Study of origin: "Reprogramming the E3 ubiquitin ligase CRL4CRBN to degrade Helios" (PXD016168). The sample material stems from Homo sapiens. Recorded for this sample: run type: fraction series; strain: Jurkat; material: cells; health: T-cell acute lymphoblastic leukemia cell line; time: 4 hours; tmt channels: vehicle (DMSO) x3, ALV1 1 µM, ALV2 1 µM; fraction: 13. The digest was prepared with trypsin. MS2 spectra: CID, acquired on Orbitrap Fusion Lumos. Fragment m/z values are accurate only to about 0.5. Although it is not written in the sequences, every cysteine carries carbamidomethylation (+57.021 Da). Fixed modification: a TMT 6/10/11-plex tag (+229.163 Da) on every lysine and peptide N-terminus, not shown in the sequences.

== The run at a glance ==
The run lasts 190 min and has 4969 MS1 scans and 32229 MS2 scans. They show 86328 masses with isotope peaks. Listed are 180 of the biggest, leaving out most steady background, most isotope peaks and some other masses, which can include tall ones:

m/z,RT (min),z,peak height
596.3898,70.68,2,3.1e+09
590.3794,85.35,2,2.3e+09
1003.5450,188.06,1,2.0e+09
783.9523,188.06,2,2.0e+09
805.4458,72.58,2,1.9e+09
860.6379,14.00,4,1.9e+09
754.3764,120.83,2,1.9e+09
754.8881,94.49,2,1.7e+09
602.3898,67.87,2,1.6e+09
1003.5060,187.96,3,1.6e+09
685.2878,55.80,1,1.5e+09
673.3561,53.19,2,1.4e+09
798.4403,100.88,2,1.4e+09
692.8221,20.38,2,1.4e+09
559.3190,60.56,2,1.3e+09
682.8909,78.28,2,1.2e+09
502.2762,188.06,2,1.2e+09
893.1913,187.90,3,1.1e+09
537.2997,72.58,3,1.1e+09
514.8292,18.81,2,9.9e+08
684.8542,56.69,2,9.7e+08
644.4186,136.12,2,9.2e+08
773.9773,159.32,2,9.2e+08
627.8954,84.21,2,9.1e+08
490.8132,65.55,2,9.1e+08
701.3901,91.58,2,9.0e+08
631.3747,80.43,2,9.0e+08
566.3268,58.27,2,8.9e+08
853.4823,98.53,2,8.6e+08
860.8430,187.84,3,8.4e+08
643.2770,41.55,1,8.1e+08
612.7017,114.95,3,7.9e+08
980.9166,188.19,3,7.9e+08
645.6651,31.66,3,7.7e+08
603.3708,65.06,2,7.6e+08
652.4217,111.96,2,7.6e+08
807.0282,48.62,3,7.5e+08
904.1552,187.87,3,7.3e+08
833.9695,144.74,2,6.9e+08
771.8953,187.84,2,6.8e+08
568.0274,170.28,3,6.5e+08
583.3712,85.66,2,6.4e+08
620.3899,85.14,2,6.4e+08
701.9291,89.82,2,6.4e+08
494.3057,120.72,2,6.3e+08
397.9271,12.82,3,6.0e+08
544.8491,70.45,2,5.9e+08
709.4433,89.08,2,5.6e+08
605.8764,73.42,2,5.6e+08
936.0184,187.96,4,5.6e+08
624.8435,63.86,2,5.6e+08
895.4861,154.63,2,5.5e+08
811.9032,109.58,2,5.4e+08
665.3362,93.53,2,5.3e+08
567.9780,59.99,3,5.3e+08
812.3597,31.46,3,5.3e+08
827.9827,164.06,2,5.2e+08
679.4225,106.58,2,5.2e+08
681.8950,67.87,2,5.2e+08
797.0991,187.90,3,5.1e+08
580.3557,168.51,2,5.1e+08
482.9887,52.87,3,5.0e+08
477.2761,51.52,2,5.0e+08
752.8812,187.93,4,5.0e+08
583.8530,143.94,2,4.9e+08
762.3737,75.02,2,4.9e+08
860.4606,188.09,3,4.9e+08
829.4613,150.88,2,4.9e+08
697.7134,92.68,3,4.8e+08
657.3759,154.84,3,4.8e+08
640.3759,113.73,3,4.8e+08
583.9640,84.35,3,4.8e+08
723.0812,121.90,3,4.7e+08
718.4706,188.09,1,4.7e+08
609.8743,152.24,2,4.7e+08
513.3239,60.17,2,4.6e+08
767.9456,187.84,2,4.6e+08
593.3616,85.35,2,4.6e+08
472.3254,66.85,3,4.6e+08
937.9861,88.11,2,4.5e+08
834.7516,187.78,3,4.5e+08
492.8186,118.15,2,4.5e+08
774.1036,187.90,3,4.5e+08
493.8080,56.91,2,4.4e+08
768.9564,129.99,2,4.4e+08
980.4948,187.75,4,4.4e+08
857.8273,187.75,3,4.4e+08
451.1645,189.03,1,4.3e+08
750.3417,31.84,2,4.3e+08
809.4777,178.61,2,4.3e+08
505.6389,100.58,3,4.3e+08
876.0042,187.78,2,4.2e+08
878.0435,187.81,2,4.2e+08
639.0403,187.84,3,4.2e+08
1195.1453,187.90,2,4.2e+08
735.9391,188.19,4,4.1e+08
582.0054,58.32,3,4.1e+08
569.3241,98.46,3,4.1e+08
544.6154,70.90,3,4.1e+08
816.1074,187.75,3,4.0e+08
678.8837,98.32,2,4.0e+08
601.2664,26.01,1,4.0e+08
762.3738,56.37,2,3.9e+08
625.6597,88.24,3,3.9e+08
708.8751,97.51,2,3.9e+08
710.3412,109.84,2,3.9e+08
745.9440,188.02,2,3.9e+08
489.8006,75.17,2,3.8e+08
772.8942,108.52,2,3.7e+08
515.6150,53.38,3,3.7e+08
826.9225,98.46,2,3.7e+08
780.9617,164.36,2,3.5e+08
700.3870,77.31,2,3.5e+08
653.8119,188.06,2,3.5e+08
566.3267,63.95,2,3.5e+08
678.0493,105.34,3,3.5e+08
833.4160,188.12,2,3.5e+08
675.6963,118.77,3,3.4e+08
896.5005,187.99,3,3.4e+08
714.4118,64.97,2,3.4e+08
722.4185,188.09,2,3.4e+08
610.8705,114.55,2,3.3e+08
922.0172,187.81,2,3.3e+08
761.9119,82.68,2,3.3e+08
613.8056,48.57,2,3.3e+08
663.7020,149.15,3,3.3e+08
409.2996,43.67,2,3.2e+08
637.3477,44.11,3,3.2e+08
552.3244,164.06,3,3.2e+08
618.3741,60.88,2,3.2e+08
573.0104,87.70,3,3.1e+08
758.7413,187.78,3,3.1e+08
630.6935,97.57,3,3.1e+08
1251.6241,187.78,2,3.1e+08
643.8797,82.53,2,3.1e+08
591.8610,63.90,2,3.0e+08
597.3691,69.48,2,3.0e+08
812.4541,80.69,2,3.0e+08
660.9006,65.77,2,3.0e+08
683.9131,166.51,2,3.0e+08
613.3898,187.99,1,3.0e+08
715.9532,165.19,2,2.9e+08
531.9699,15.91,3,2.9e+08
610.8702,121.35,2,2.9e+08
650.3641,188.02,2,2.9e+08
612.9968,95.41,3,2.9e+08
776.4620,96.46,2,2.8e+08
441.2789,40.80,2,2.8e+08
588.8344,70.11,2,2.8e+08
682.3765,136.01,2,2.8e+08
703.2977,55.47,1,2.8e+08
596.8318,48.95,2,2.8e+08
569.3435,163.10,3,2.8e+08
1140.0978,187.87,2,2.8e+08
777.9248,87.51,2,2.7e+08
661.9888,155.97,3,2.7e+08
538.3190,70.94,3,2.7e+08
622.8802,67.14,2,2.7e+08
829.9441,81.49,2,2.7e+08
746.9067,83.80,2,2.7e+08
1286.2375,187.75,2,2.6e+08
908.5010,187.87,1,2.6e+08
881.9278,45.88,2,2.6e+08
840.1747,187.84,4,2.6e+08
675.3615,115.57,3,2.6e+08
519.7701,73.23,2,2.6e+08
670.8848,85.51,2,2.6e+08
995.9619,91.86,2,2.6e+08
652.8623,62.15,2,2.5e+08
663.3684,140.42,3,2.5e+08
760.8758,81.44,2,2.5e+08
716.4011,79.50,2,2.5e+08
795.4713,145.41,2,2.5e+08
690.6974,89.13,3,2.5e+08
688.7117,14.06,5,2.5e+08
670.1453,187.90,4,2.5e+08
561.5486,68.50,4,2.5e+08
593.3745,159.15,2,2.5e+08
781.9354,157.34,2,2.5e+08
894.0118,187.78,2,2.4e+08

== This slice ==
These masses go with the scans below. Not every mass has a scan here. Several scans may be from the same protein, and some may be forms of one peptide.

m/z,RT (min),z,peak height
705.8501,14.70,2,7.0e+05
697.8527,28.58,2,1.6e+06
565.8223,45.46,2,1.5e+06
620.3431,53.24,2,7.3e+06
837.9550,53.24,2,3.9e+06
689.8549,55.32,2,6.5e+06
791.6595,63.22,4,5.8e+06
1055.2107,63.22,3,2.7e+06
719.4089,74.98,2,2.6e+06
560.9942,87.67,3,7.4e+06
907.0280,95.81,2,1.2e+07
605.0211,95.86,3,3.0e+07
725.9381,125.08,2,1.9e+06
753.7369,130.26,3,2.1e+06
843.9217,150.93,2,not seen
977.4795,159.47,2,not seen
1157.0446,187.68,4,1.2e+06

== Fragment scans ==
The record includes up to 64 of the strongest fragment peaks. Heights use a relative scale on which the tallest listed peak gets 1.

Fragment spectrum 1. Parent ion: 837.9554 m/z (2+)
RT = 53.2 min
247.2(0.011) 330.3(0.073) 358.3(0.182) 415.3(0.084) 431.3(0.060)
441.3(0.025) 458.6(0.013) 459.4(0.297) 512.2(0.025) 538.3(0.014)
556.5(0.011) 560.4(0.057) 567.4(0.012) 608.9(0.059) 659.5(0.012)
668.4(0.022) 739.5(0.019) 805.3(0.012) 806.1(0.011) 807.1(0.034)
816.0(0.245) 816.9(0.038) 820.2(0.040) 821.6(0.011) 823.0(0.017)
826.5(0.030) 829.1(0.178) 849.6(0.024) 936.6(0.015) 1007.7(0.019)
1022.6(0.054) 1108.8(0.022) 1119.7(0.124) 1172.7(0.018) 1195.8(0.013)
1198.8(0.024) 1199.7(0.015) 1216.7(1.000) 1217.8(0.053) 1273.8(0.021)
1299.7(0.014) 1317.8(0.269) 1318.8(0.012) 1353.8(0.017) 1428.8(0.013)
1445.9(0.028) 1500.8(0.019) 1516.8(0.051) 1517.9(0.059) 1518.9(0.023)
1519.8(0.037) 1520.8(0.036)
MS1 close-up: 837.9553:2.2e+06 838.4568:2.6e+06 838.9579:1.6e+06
Ions assigned:
567.4 y5
668.4 y6 +T
826.5 y8 +SA
1022.6 y10 +PV
1119.7 y11 +P
560.4 y11++
1216.7 y12 +P
608.9 y12++
1317.8 y13 +T
358.3 b1 +Q
459.4 b2 +T
849.6 b6
936.6 b7 +S
1007.7 b8 +A
1108.8 b9 +T
1195.8 b10 +S
1353.8 b12 +GT
1198.8 y12-H2O
441.3 b2-H2O
330.3 a1
431.3 a2
829.1 parent-H2O++
1217.8 y12 isotope
1318.8 y13 isotope
Possible peptides:
- QTPPPVSATSGTFR - very high
From: Homeobox-containing protein 1 (HMBOX1, Q6NT76)

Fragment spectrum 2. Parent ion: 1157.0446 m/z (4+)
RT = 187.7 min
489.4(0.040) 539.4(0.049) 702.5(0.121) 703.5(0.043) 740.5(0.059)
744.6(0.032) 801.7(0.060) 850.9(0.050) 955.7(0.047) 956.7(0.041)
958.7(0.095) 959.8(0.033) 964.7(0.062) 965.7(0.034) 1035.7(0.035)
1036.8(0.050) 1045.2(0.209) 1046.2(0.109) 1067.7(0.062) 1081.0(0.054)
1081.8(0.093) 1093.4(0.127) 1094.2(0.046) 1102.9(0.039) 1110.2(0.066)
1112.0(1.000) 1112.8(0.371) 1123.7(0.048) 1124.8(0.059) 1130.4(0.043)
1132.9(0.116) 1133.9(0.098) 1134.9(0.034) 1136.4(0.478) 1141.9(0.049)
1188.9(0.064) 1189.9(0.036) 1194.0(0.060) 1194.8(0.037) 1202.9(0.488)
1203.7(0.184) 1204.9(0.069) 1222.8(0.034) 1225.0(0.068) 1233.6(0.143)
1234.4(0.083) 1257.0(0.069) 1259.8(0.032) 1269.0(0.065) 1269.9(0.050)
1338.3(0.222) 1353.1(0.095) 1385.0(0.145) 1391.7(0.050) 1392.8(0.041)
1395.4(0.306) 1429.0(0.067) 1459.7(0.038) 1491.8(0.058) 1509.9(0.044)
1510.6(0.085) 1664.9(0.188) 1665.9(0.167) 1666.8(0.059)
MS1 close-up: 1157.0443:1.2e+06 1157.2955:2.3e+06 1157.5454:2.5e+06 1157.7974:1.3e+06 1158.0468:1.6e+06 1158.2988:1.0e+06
Ions assigned:
539.4 y2 +YK
964.7 y5 +YFD
1035.7 y6 +A
1112.0 y18++
1233.6 y21++ +GDA
1391.7 b9
1664.9 b12 +SGE
1202.9 b20++
965.7 y5 isotope
1392.8 b9 isotope
1665.9 b12 isotope
Possible peptides:
- YQQLQNEEESGEPEQAAGDAPPPYSSISAESAAYFDYK - high
From: NEDD4 family-interacting protein 1 (NDFIP1, Q9BT67)

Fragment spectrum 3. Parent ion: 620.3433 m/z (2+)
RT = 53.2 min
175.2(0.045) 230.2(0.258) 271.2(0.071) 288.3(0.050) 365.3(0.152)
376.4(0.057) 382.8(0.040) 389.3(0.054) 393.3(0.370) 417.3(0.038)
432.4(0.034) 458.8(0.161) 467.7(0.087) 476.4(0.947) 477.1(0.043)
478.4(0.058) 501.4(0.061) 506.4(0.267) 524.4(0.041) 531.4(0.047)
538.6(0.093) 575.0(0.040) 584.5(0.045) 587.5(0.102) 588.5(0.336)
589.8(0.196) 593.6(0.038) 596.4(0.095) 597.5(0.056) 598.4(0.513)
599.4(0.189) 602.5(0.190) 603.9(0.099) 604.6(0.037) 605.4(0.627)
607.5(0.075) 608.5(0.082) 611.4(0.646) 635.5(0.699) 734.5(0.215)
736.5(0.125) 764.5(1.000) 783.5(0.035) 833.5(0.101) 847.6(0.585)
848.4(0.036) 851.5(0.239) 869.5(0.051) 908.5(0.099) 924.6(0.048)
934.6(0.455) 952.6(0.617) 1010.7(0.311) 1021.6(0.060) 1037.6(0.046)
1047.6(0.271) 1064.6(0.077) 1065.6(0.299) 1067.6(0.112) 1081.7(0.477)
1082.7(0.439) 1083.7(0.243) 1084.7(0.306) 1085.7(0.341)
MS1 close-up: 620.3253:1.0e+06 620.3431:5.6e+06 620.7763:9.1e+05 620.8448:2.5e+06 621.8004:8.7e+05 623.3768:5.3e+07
Ions assigned:
175.2 y1 +R
288.3 y2 +I
389.3 y3 +T
476.4 y4 +S
605.4 y5 +E
734.5 y6 +E
847.6 y7 +L
393.3 b1 +Y
506.4 b2 +L
635.5 b3 +E
764.5 b4 +E
851.5 b5 +S
952.6 b6 +T
1065.6 b7 +I
271.2 y2-NH3
587.5 y5-H2O
833.5 b5-H2O
1047.6 b7-H2O
365.3 a1
478.4 a2
607.5 a3
736.5 a4
924.6 a6
1037.6 a7
611.4 parent-H2O++
848.4 y7 isotope
Possible peptides:
- YLEESTIR - very high
From: Angiomotin-like protein 1 (AMOTL1, Q8IY63)

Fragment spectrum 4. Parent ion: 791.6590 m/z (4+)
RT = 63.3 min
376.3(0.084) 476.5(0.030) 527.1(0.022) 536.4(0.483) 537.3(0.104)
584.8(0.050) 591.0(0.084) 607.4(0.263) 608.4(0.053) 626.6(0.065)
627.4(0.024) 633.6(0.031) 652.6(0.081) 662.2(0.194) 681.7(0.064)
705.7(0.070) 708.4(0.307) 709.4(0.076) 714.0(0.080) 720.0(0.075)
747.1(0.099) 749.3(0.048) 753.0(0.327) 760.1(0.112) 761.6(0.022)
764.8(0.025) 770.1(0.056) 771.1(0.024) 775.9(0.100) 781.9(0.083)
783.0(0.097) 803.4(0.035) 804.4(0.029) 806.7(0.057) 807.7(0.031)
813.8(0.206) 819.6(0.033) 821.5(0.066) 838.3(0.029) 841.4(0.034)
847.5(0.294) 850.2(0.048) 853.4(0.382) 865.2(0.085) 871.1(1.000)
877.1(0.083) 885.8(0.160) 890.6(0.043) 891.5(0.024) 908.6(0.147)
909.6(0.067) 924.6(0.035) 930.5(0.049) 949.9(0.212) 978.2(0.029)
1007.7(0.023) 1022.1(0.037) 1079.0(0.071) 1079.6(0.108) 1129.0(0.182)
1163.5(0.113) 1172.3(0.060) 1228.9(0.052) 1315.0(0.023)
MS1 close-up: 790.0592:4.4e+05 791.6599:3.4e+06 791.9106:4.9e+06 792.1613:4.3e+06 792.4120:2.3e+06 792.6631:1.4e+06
Ions assigned:
376.3 y1 +K
536.4 y2 +C
607.4 y3 +A
708.4 y4 +T
821.5 y5 +L
908.6 y6 +S
1007.7 y7 +V
591.0 b7++
662.2 b9++ +AA
806.7 b12++ +SSD
850.2 b13++ +S
885.8 b14++ +A
949.9 b15++ +Q
978.2 b16++ +G
1079.0 b18++ +SD
1129.0 b19++ +V
1172.3 b20++ +S
803.4 y5-H2O
890.6 y6-H2O
537.3 y2 isotope
608.4 y3 isotope
709.4 y4 isotope
909.6 y6 isotope
Possible peptides:
- KGGSYTQAASSDSAQGSDVSLTACK - very high
From: HLA class I histocompatibility antigen, A alpha chain (HLA-A, P04439)

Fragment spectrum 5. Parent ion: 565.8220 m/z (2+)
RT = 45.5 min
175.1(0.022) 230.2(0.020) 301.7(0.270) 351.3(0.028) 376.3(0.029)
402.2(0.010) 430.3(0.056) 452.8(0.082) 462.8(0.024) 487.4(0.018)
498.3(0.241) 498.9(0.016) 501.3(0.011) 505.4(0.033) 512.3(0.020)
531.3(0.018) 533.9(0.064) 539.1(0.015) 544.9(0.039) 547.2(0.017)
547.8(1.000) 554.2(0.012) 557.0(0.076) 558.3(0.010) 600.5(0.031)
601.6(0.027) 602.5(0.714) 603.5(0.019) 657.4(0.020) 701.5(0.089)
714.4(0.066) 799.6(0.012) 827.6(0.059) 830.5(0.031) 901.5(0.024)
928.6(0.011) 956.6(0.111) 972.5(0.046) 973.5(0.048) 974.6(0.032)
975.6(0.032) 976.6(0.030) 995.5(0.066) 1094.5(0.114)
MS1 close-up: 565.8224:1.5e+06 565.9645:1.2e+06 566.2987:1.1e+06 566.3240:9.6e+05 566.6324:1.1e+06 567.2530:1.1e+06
Ions assigned:
175.1 y1 +R
701.5 y7
351.3 y7++
830.5 y8 +E
430.3 b2 +AE
487.4 b3 +G
600.5 b4 +L
657.4 b5 +G
714.4 b6 +G
827.6 b7 +L
956.6 b8 +E
557.0 parent-H2O++
Possible peptides:
- AEGLGGLER - very high
From: N-lysine methyltransferase SMYD2 (SMYD2, Q9NRG4)

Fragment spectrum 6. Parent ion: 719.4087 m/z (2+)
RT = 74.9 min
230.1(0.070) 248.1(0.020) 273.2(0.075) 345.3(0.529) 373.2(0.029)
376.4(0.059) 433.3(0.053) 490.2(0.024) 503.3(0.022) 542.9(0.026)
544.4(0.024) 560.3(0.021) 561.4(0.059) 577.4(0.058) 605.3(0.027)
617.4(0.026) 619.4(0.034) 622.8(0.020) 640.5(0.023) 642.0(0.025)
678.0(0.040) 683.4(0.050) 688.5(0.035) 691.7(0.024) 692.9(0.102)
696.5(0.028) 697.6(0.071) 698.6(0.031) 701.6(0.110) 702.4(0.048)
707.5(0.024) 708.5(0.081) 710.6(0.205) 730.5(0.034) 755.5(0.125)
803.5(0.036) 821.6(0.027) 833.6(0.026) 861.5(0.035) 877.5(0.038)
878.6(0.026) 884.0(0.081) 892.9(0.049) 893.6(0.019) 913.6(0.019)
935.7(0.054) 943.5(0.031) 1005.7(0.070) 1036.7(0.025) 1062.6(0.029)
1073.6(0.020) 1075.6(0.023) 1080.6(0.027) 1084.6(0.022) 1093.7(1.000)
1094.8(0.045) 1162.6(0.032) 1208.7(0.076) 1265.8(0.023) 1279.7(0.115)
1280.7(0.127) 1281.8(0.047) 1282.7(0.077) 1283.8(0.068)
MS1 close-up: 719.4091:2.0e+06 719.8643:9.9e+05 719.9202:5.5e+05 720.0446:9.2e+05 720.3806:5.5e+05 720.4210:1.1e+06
Ions assigned:
376.4 y1 +K
433.3 y2 +G
561.4 y3 +Q
708.5 y4 +F
821.6 y5 +L
935.7 y7 +GG
1036.7 y8 +T
1093.7 y9 +G
345.3 b1 +N[+0.9840]
503.3 b3 +GT
560.3 b4 +G
617.4 b5 +G
730.5 b6 +L
877.5 b7 +F
1005.7 b8 +Q
1062.6 b9 +G
544.4 y3-NH3
861.5 y6-NH3
1075.6 y9-H2O
710.6 parent-H2O++
1094.8 y9 isotope
Possible peptides:
- N[+0.9840]GTGGLFQGK - very high
From: Targeting protein for Xklp2 (TPX2, Q9ULW0)

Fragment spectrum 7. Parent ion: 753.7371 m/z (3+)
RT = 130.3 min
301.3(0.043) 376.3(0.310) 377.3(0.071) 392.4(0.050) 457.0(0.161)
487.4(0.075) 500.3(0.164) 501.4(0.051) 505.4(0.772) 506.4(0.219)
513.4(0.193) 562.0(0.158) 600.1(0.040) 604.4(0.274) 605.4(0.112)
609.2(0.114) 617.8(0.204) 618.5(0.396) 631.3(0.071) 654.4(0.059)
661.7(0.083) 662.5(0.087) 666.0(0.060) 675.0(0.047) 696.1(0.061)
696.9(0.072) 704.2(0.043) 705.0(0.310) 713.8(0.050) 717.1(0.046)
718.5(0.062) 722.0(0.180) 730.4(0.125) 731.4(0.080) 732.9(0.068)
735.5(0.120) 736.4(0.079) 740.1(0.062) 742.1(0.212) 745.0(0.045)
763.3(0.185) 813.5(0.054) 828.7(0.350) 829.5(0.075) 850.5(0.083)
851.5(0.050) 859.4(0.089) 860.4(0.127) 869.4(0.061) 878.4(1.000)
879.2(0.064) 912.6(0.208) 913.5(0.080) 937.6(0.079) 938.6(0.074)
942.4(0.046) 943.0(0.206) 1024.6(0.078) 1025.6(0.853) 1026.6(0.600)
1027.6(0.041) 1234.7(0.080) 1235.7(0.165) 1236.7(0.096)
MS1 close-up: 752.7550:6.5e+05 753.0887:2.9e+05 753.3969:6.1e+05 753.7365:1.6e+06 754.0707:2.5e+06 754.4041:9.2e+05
Ions assigned:
376.3 y1 +K
505.4 y2 +E
604.4 y3 +V
735.5 y4 +M
850.5 y5 +D
937.6 y6 +S
1024.6 y7 +S
1234.7 y9 +PL
617.8 y9++
301.3 b1 +A
654.4 b4 +PQQ
912.6 b6 +EE
457.0 b6++
1025.6 b7 +L
562.0 b8++ +P
1235.7 b9 +L
618.5 b9++
661.7 b10++ +S
763.3 b12++ +SD
828.7 b13++ +M
878.4 b14++ +V
487.4 y2-H2O
718.5 y4-NH3
377.3 y1 isotope
506.4 y2 isotope
605.4 y3 isotope
851.5 y5 isotope
913.5 b6 isotope
1026.6 b7 isotope
1236.7 b9 isotope
Possible peptides:
- APQQEELPLSSDMVEK - very high
From: Ankyrin repeat domain-containing protein 11 (ANKRD11, Q6UB99)

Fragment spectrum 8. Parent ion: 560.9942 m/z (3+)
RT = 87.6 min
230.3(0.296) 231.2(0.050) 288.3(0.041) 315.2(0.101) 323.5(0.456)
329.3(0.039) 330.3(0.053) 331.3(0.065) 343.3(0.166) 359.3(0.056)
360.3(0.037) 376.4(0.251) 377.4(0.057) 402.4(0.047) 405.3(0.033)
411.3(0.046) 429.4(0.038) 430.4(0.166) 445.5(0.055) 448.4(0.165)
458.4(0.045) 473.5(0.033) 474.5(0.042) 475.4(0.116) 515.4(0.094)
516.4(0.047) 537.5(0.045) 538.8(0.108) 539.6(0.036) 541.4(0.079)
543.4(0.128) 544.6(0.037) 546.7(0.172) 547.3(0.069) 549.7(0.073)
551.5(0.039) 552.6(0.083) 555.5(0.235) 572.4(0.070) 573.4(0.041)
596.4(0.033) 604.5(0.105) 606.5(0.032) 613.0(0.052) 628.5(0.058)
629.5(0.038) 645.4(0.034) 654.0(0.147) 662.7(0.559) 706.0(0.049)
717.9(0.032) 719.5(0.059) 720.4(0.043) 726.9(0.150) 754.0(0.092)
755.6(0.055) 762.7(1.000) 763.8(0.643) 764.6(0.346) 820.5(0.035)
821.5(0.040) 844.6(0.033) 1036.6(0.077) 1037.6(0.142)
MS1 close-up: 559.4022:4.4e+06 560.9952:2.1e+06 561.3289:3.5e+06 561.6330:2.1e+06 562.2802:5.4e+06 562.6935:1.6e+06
Ions assigned:
376.4 y1 +K
645.4 y3 +LR
323.5 y3++
458.4 b2 +EV
572.4 b3 +N
719.5 b4 +F
820.5 b5 +T
1036.6 b7 +SE
515.4 y2-NH3
331.3 a1
430.4 a2
377.4 y1 isotope
Possible peptides:
- EVNFTSELRK - very high
From: Targeting protein for Xklp2 (TPX2, Q9ULW0)

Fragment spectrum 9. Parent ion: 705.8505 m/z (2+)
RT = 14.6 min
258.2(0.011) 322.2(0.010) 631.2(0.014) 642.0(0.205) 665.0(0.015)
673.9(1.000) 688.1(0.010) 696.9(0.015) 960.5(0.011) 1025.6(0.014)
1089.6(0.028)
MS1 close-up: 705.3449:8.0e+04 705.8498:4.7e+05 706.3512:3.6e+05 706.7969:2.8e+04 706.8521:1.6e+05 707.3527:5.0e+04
Ions assigned:
322.2 y2 +M[+15.9949]R
960.5 b6
1089.6 b7 +E
Possible peptides:
- M[+15.9949]QQEVVEM[+15.9949]R - high
From: Targeting protein for Xklp2 (TPX2, Q9ULW0)

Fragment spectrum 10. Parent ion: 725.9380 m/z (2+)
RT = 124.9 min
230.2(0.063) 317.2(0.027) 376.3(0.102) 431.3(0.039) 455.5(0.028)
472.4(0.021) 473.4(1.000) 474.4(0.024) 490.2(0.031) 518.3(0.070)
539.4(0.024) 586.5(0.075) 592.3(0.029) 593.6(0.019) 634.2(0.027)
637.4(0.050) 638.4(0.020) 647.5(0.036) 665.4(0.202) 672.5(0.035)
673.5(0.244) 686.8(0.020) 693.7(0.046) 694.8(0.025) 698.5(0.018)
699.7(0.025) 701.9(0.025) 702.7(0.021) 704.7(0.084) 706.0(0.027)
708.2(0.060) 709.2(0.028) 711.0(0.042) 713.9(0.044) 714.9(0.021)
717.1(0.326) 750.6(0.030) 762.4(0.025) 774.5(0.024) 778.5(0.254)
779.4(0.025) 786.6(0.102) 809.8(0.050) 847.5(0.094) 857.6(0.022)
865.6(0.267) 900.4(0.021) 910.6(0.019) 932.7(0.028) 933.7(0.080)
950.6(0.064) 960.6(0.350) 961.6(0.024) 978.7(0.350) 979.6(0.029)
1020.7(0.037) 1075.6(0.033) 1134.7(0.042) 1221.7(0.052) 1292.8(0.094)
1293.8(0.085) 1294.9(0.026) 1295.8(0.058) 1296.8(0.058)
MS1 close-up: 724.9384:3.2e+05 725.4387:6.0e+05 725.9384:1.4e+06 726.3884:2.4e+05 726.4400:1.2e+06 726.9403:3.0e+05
Ions assigned:
376.3 y1 +K
473.4 y2 +P
586.5 y3 +I
673.5 y4 +S
786.6 y5 +I
933.7 y6 +F
1020.7 y7 +S
1134.7 y8 +N
317.2 b1 +S
431.3 b2 +N
518.3 b3 +S
665.4 b4 +F
778.5 b5 +I
865.6 b6 +S
978.7 b7 +I
1075.6 b8 +P
647.5 b4-H2O
847.5 b6-H2O
960.6 b7-H2O
637.4 a4
950.6 a7
717.1 parent-H2O++
474.4 y2 isotope
779.4 b5 isotope
979.6 b7 isotope
Possible peptides:
- SNSFISIPK - very high
From: Ankyrin repeat domain-containing protein 11 (ANKRD11, Q6UB99)

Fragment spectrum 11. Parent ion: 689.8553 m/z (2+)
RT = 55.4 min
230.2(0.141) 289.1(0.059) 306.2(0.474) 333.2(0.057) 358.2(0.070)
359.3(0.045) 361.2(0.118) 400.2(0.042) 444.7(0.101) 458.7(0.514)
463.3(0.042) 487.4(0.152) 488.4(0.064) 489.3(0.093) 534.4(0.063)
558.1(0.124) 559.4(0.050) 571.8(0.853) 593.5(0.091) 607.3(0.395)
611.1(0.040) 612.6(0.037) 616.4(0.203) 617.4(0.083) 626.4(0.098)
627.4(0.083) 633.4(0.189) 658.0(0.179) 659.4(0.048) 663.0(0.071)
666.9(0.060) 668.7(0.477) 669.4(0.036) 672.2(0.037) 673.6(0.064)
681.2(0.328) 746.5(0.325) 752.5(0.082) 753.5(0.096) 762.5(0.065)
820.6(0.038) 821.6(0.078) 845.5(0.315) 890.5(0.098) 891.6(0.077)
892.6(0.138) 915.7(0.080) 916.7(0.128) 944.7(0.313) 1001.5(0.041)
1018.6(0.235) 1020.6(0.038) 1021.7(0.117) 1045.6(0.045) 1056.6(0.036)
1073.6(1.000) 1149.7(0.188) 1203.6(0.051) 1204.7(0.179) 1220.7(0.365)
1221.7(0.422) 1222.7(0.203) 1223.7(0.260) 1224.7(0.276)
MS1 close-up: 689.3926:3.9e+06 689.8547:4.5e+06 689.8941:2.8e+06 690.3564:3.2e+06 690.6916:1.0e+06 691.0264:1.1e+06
Ions assigned:
306.2 y2 +MR
534.4 y4 +VE
633.4 y5 +V
762.5 y6 +E
890.5 y7 +Q
1018.6 y8 +Q
361.2 b1 +M
489.3 b2 +Q
617.4 b3 +Q
746.5 b4 +E
845.5 b5 +V
944.7 b6 +V
1073.6 b7 +E
1204.7 b8 +M
289.1 y2-NH3
616.4 y5-NH3
1001.5 y8-NH3
1056.6 b7-NH3
333.2 a1
1045.6 a7
681.2 parent-H2O++
Possible peptides:
- MQQEVVEMR - very high
From: Targeting protein for Xklp2 (TPX2, Q9ULW0)

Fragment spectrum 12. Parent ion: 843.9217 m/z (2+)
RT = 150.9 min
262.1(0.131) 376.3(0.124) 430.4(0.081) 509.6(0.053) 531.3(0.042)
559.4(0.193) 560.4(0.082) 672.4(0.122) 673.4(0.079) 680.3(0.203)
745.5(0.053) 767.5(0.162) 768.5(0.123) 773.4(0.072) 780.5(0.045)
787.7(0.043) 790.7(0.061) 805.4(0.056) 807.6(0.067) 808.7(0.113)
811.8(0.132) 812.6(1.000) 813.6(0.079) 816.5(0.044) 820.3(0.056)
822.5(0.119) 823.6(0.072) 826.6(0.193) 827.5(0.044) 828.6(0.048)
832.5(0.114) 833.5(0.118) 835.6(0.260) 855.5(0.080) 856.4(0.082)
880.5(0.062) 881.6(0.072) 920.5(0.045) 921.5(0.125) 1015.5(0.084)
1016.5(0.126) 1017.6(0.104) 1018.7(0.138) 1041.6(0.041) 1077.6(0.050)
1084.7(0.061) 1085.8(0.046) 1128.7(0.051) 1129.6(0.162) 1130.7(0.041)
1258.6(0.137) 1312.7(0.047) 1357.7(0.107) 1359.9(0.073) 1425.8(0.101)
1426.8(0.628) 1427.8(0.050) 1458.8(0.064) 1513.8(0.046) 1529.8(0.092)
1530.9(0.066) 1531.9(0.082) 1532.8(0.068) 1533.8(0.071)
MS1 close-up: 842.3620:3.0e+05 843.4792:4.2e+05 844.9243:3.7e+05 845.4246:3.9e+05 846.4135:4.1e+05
Ions assigned:
262.1 y2 +SR
855.5 y7
1015.5 y8 +C
1128.7 y9 +I
430.4 b2 +TV
559.4 b3 +E
672.4 b4 +I
832.5 b5 +C
1425.8 b10
531.3 a3
560.4 b3 isotope
Possible peptides:
- TVEICPFSFDSR - high
From: Targeting protein for Xklp2 (TPX2, Q9ULW0)

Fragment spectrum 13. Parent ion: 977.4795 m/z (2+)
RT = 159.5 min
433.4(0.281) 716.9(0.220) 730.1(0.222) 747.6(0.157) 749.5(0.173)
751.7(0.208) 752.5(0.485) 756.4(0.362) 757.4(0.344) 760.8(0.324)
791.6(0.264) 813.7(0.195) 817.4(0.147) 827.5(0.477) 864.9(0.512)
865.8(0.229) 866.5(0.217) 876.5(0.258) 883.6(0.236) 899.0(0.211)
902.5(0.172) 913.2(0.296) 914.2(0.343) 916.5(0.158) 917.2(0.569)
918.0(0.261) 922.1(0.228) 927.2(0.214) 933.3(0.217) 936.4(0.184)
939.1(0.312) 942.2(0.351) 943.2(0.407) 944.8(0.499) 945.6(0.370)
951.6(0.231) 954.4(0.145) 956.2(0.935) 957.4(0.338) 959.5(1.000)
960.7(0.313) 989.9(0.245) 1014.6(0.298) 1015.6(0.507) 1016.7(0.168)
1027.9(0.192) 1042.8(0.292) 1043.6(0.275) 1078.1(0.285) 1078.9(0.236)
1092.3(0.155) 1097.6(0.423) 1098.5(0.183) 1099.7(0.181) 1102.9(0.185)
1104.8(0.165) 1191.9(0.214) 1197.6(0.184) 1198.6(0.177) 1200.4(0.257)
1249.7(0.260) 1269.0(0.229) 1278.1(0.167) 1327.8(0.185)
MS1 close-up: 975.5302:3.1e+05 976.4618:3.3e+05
Ions assigned: no ion series assigned
Possible peptides: unassigned

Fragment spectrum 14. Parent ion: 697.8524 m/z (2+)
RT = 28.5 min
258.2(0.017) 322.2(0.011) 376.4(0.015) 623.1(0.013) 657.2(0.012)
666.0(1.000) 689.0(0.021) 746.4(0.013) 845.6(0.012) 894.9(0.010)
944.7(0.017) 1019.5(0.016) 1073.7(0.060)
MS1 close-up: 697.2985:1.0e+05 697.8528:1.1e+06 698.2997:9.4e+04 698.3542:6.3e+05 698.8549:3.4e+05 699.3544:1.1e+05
Compared with scan 9, the neutral mass is about 16.00 Da lighter. Recurring here: that scan's y2. Moved by the same mass: scan 9's b6 to 944.7, b7 to 1073.7.
Ions assigned:
322.2 y2 +M[+15.9949]R
746.4 b4
845.6 b5 +V
944.7 b6 +V
1073.7 b7 +E
689.0 parent-H2O++
Possible peptides:
- MQQEVVEM[+15.9949]R - high
From: Targeting protein for Xklp2 (TPX2, Q9ULW0)

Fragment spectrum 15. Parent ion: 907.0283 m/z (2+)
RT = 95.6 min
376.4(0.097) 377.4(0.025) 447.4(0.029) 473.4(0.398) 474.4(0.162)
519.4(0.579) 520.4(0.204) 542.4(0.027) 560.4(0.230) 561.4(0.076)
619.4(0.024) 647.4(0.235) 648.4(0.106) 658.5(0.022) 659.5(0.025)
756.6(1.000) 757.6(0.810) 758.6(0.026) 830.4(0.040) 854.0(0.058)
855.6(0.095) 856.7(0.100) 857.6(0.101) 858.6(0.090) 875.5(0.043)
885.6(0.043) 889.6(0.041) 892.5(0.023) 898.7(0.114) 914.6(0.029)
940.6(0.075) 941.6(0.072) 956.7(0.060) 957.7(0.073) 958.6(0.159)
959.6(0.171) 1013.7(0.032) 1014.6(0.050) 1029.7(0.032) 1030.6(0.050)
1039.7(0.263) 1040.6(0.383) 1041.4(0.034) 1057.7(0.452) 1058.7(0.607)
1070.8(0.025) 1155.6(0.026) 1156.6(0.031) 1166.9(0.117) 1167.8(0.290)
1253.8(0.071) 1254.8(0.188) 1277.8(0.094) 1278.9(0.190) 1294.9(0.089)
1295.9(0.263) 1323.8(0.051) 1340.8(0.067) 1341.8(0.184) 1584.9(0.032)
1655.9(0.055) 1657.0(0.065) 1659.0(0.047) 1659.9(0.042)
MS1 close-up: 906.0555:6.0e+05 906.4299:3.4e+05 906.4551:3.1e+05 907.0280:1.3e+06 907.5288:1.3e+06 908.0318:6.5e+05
Ions assigned:
473.4 y2 +PK
560.4 y3 +S
659.5 y4 +V
756.6 y5 +P
855.6 y6 +V
956.7 y7 +T
1166.9 y9 +PL
1294.9 y10 +Q
519.4 b3 +SSD
647.4 b4 +Q
857.6 b6 +PL
958.6 b7 +T
1057.7 b8 +V
1253.8 b10 +PV
1340.8 b11 +S
542.4 y3-H2O
1277.8 y10-NH3
940.6 b7-H2O
1039.7 b8-H2O
1040.6 b8-NH3
1323.8 b11-NH3
619.4 a4
1029.7 a8
376.4 y1 or a2
474.4 y2 isotope
520.4 b3 isotope
561.4 y3 isotope
648.4 b4 isotope
Possible peptides:
- SSDQPLTVPVSPK - very high
From: Targeting protein for Xklp2 (TPX2, Q9ULW0)

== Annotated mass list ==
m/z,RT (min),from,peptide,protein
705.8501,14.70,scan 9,M[+15.9949]QQEVVEM[+15.9949]R,TPX2
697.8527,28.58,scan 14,MQQEVVEM[+15.9949]R,TPX2
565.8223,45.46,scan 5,AEGLGGLER,SMYD2
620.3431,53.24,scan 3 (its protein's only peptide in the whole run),YLEESTIR,AMOTL1 (rests on one peptide)
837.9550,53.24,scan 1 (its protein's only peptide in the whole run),QTPPPVSATSGTFR,HMBOX1 (rests on one peptide)
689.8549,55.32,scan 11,MQQEVVEMR,TPX2
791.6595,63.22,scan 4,KGGSYTQAASSDSAQGSDVSLTACK,HLA-A
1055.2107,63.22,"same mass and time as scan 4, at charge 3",KGGSYTQAASSDSAQGSDVSLTACK,HLA-A
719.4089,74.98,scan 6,N[+0.9840]GTGGLFQGK,TPX2
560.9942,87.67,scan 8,EVNFTSELRK,TPX2
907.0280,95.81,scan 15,SSDQPLTVPVSPK,TPX2
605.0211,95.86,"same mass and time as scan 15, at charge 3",SSDQPLTVPVSPK,TPX2
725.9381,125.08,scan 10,SNSFISIPK,ANKRD11
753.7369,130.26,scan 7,APQQEELPLSSDMVEK,ANKRD11
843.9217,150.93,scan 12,TVEICPFSFDSR,TPX2
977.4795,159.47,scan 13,unknown,-
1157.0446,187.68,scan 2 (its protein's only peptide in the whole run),YQQLQNEEESGEPEQAAGDAPPPYSSISAESAAYFDYK,NDFIP1 (rests on one peptide)

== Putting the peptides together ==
- Scans 6, 8, 9, 11, 12, 14 and 15: 5 peptides of Targeting protein for Xklp2 (TPX2, Q9ULW0). These scans cover residues 49-58, 221-229, 280-289, 532-543 and 728-740 of its 747 residues.
- Scans 7 and 10: 2 peptides of Ankyrin repeat domain-containing protein 11 (ANKRD11, Q6UB99). These scans cover residues 9-24 and 377-385 of its 2663 residues.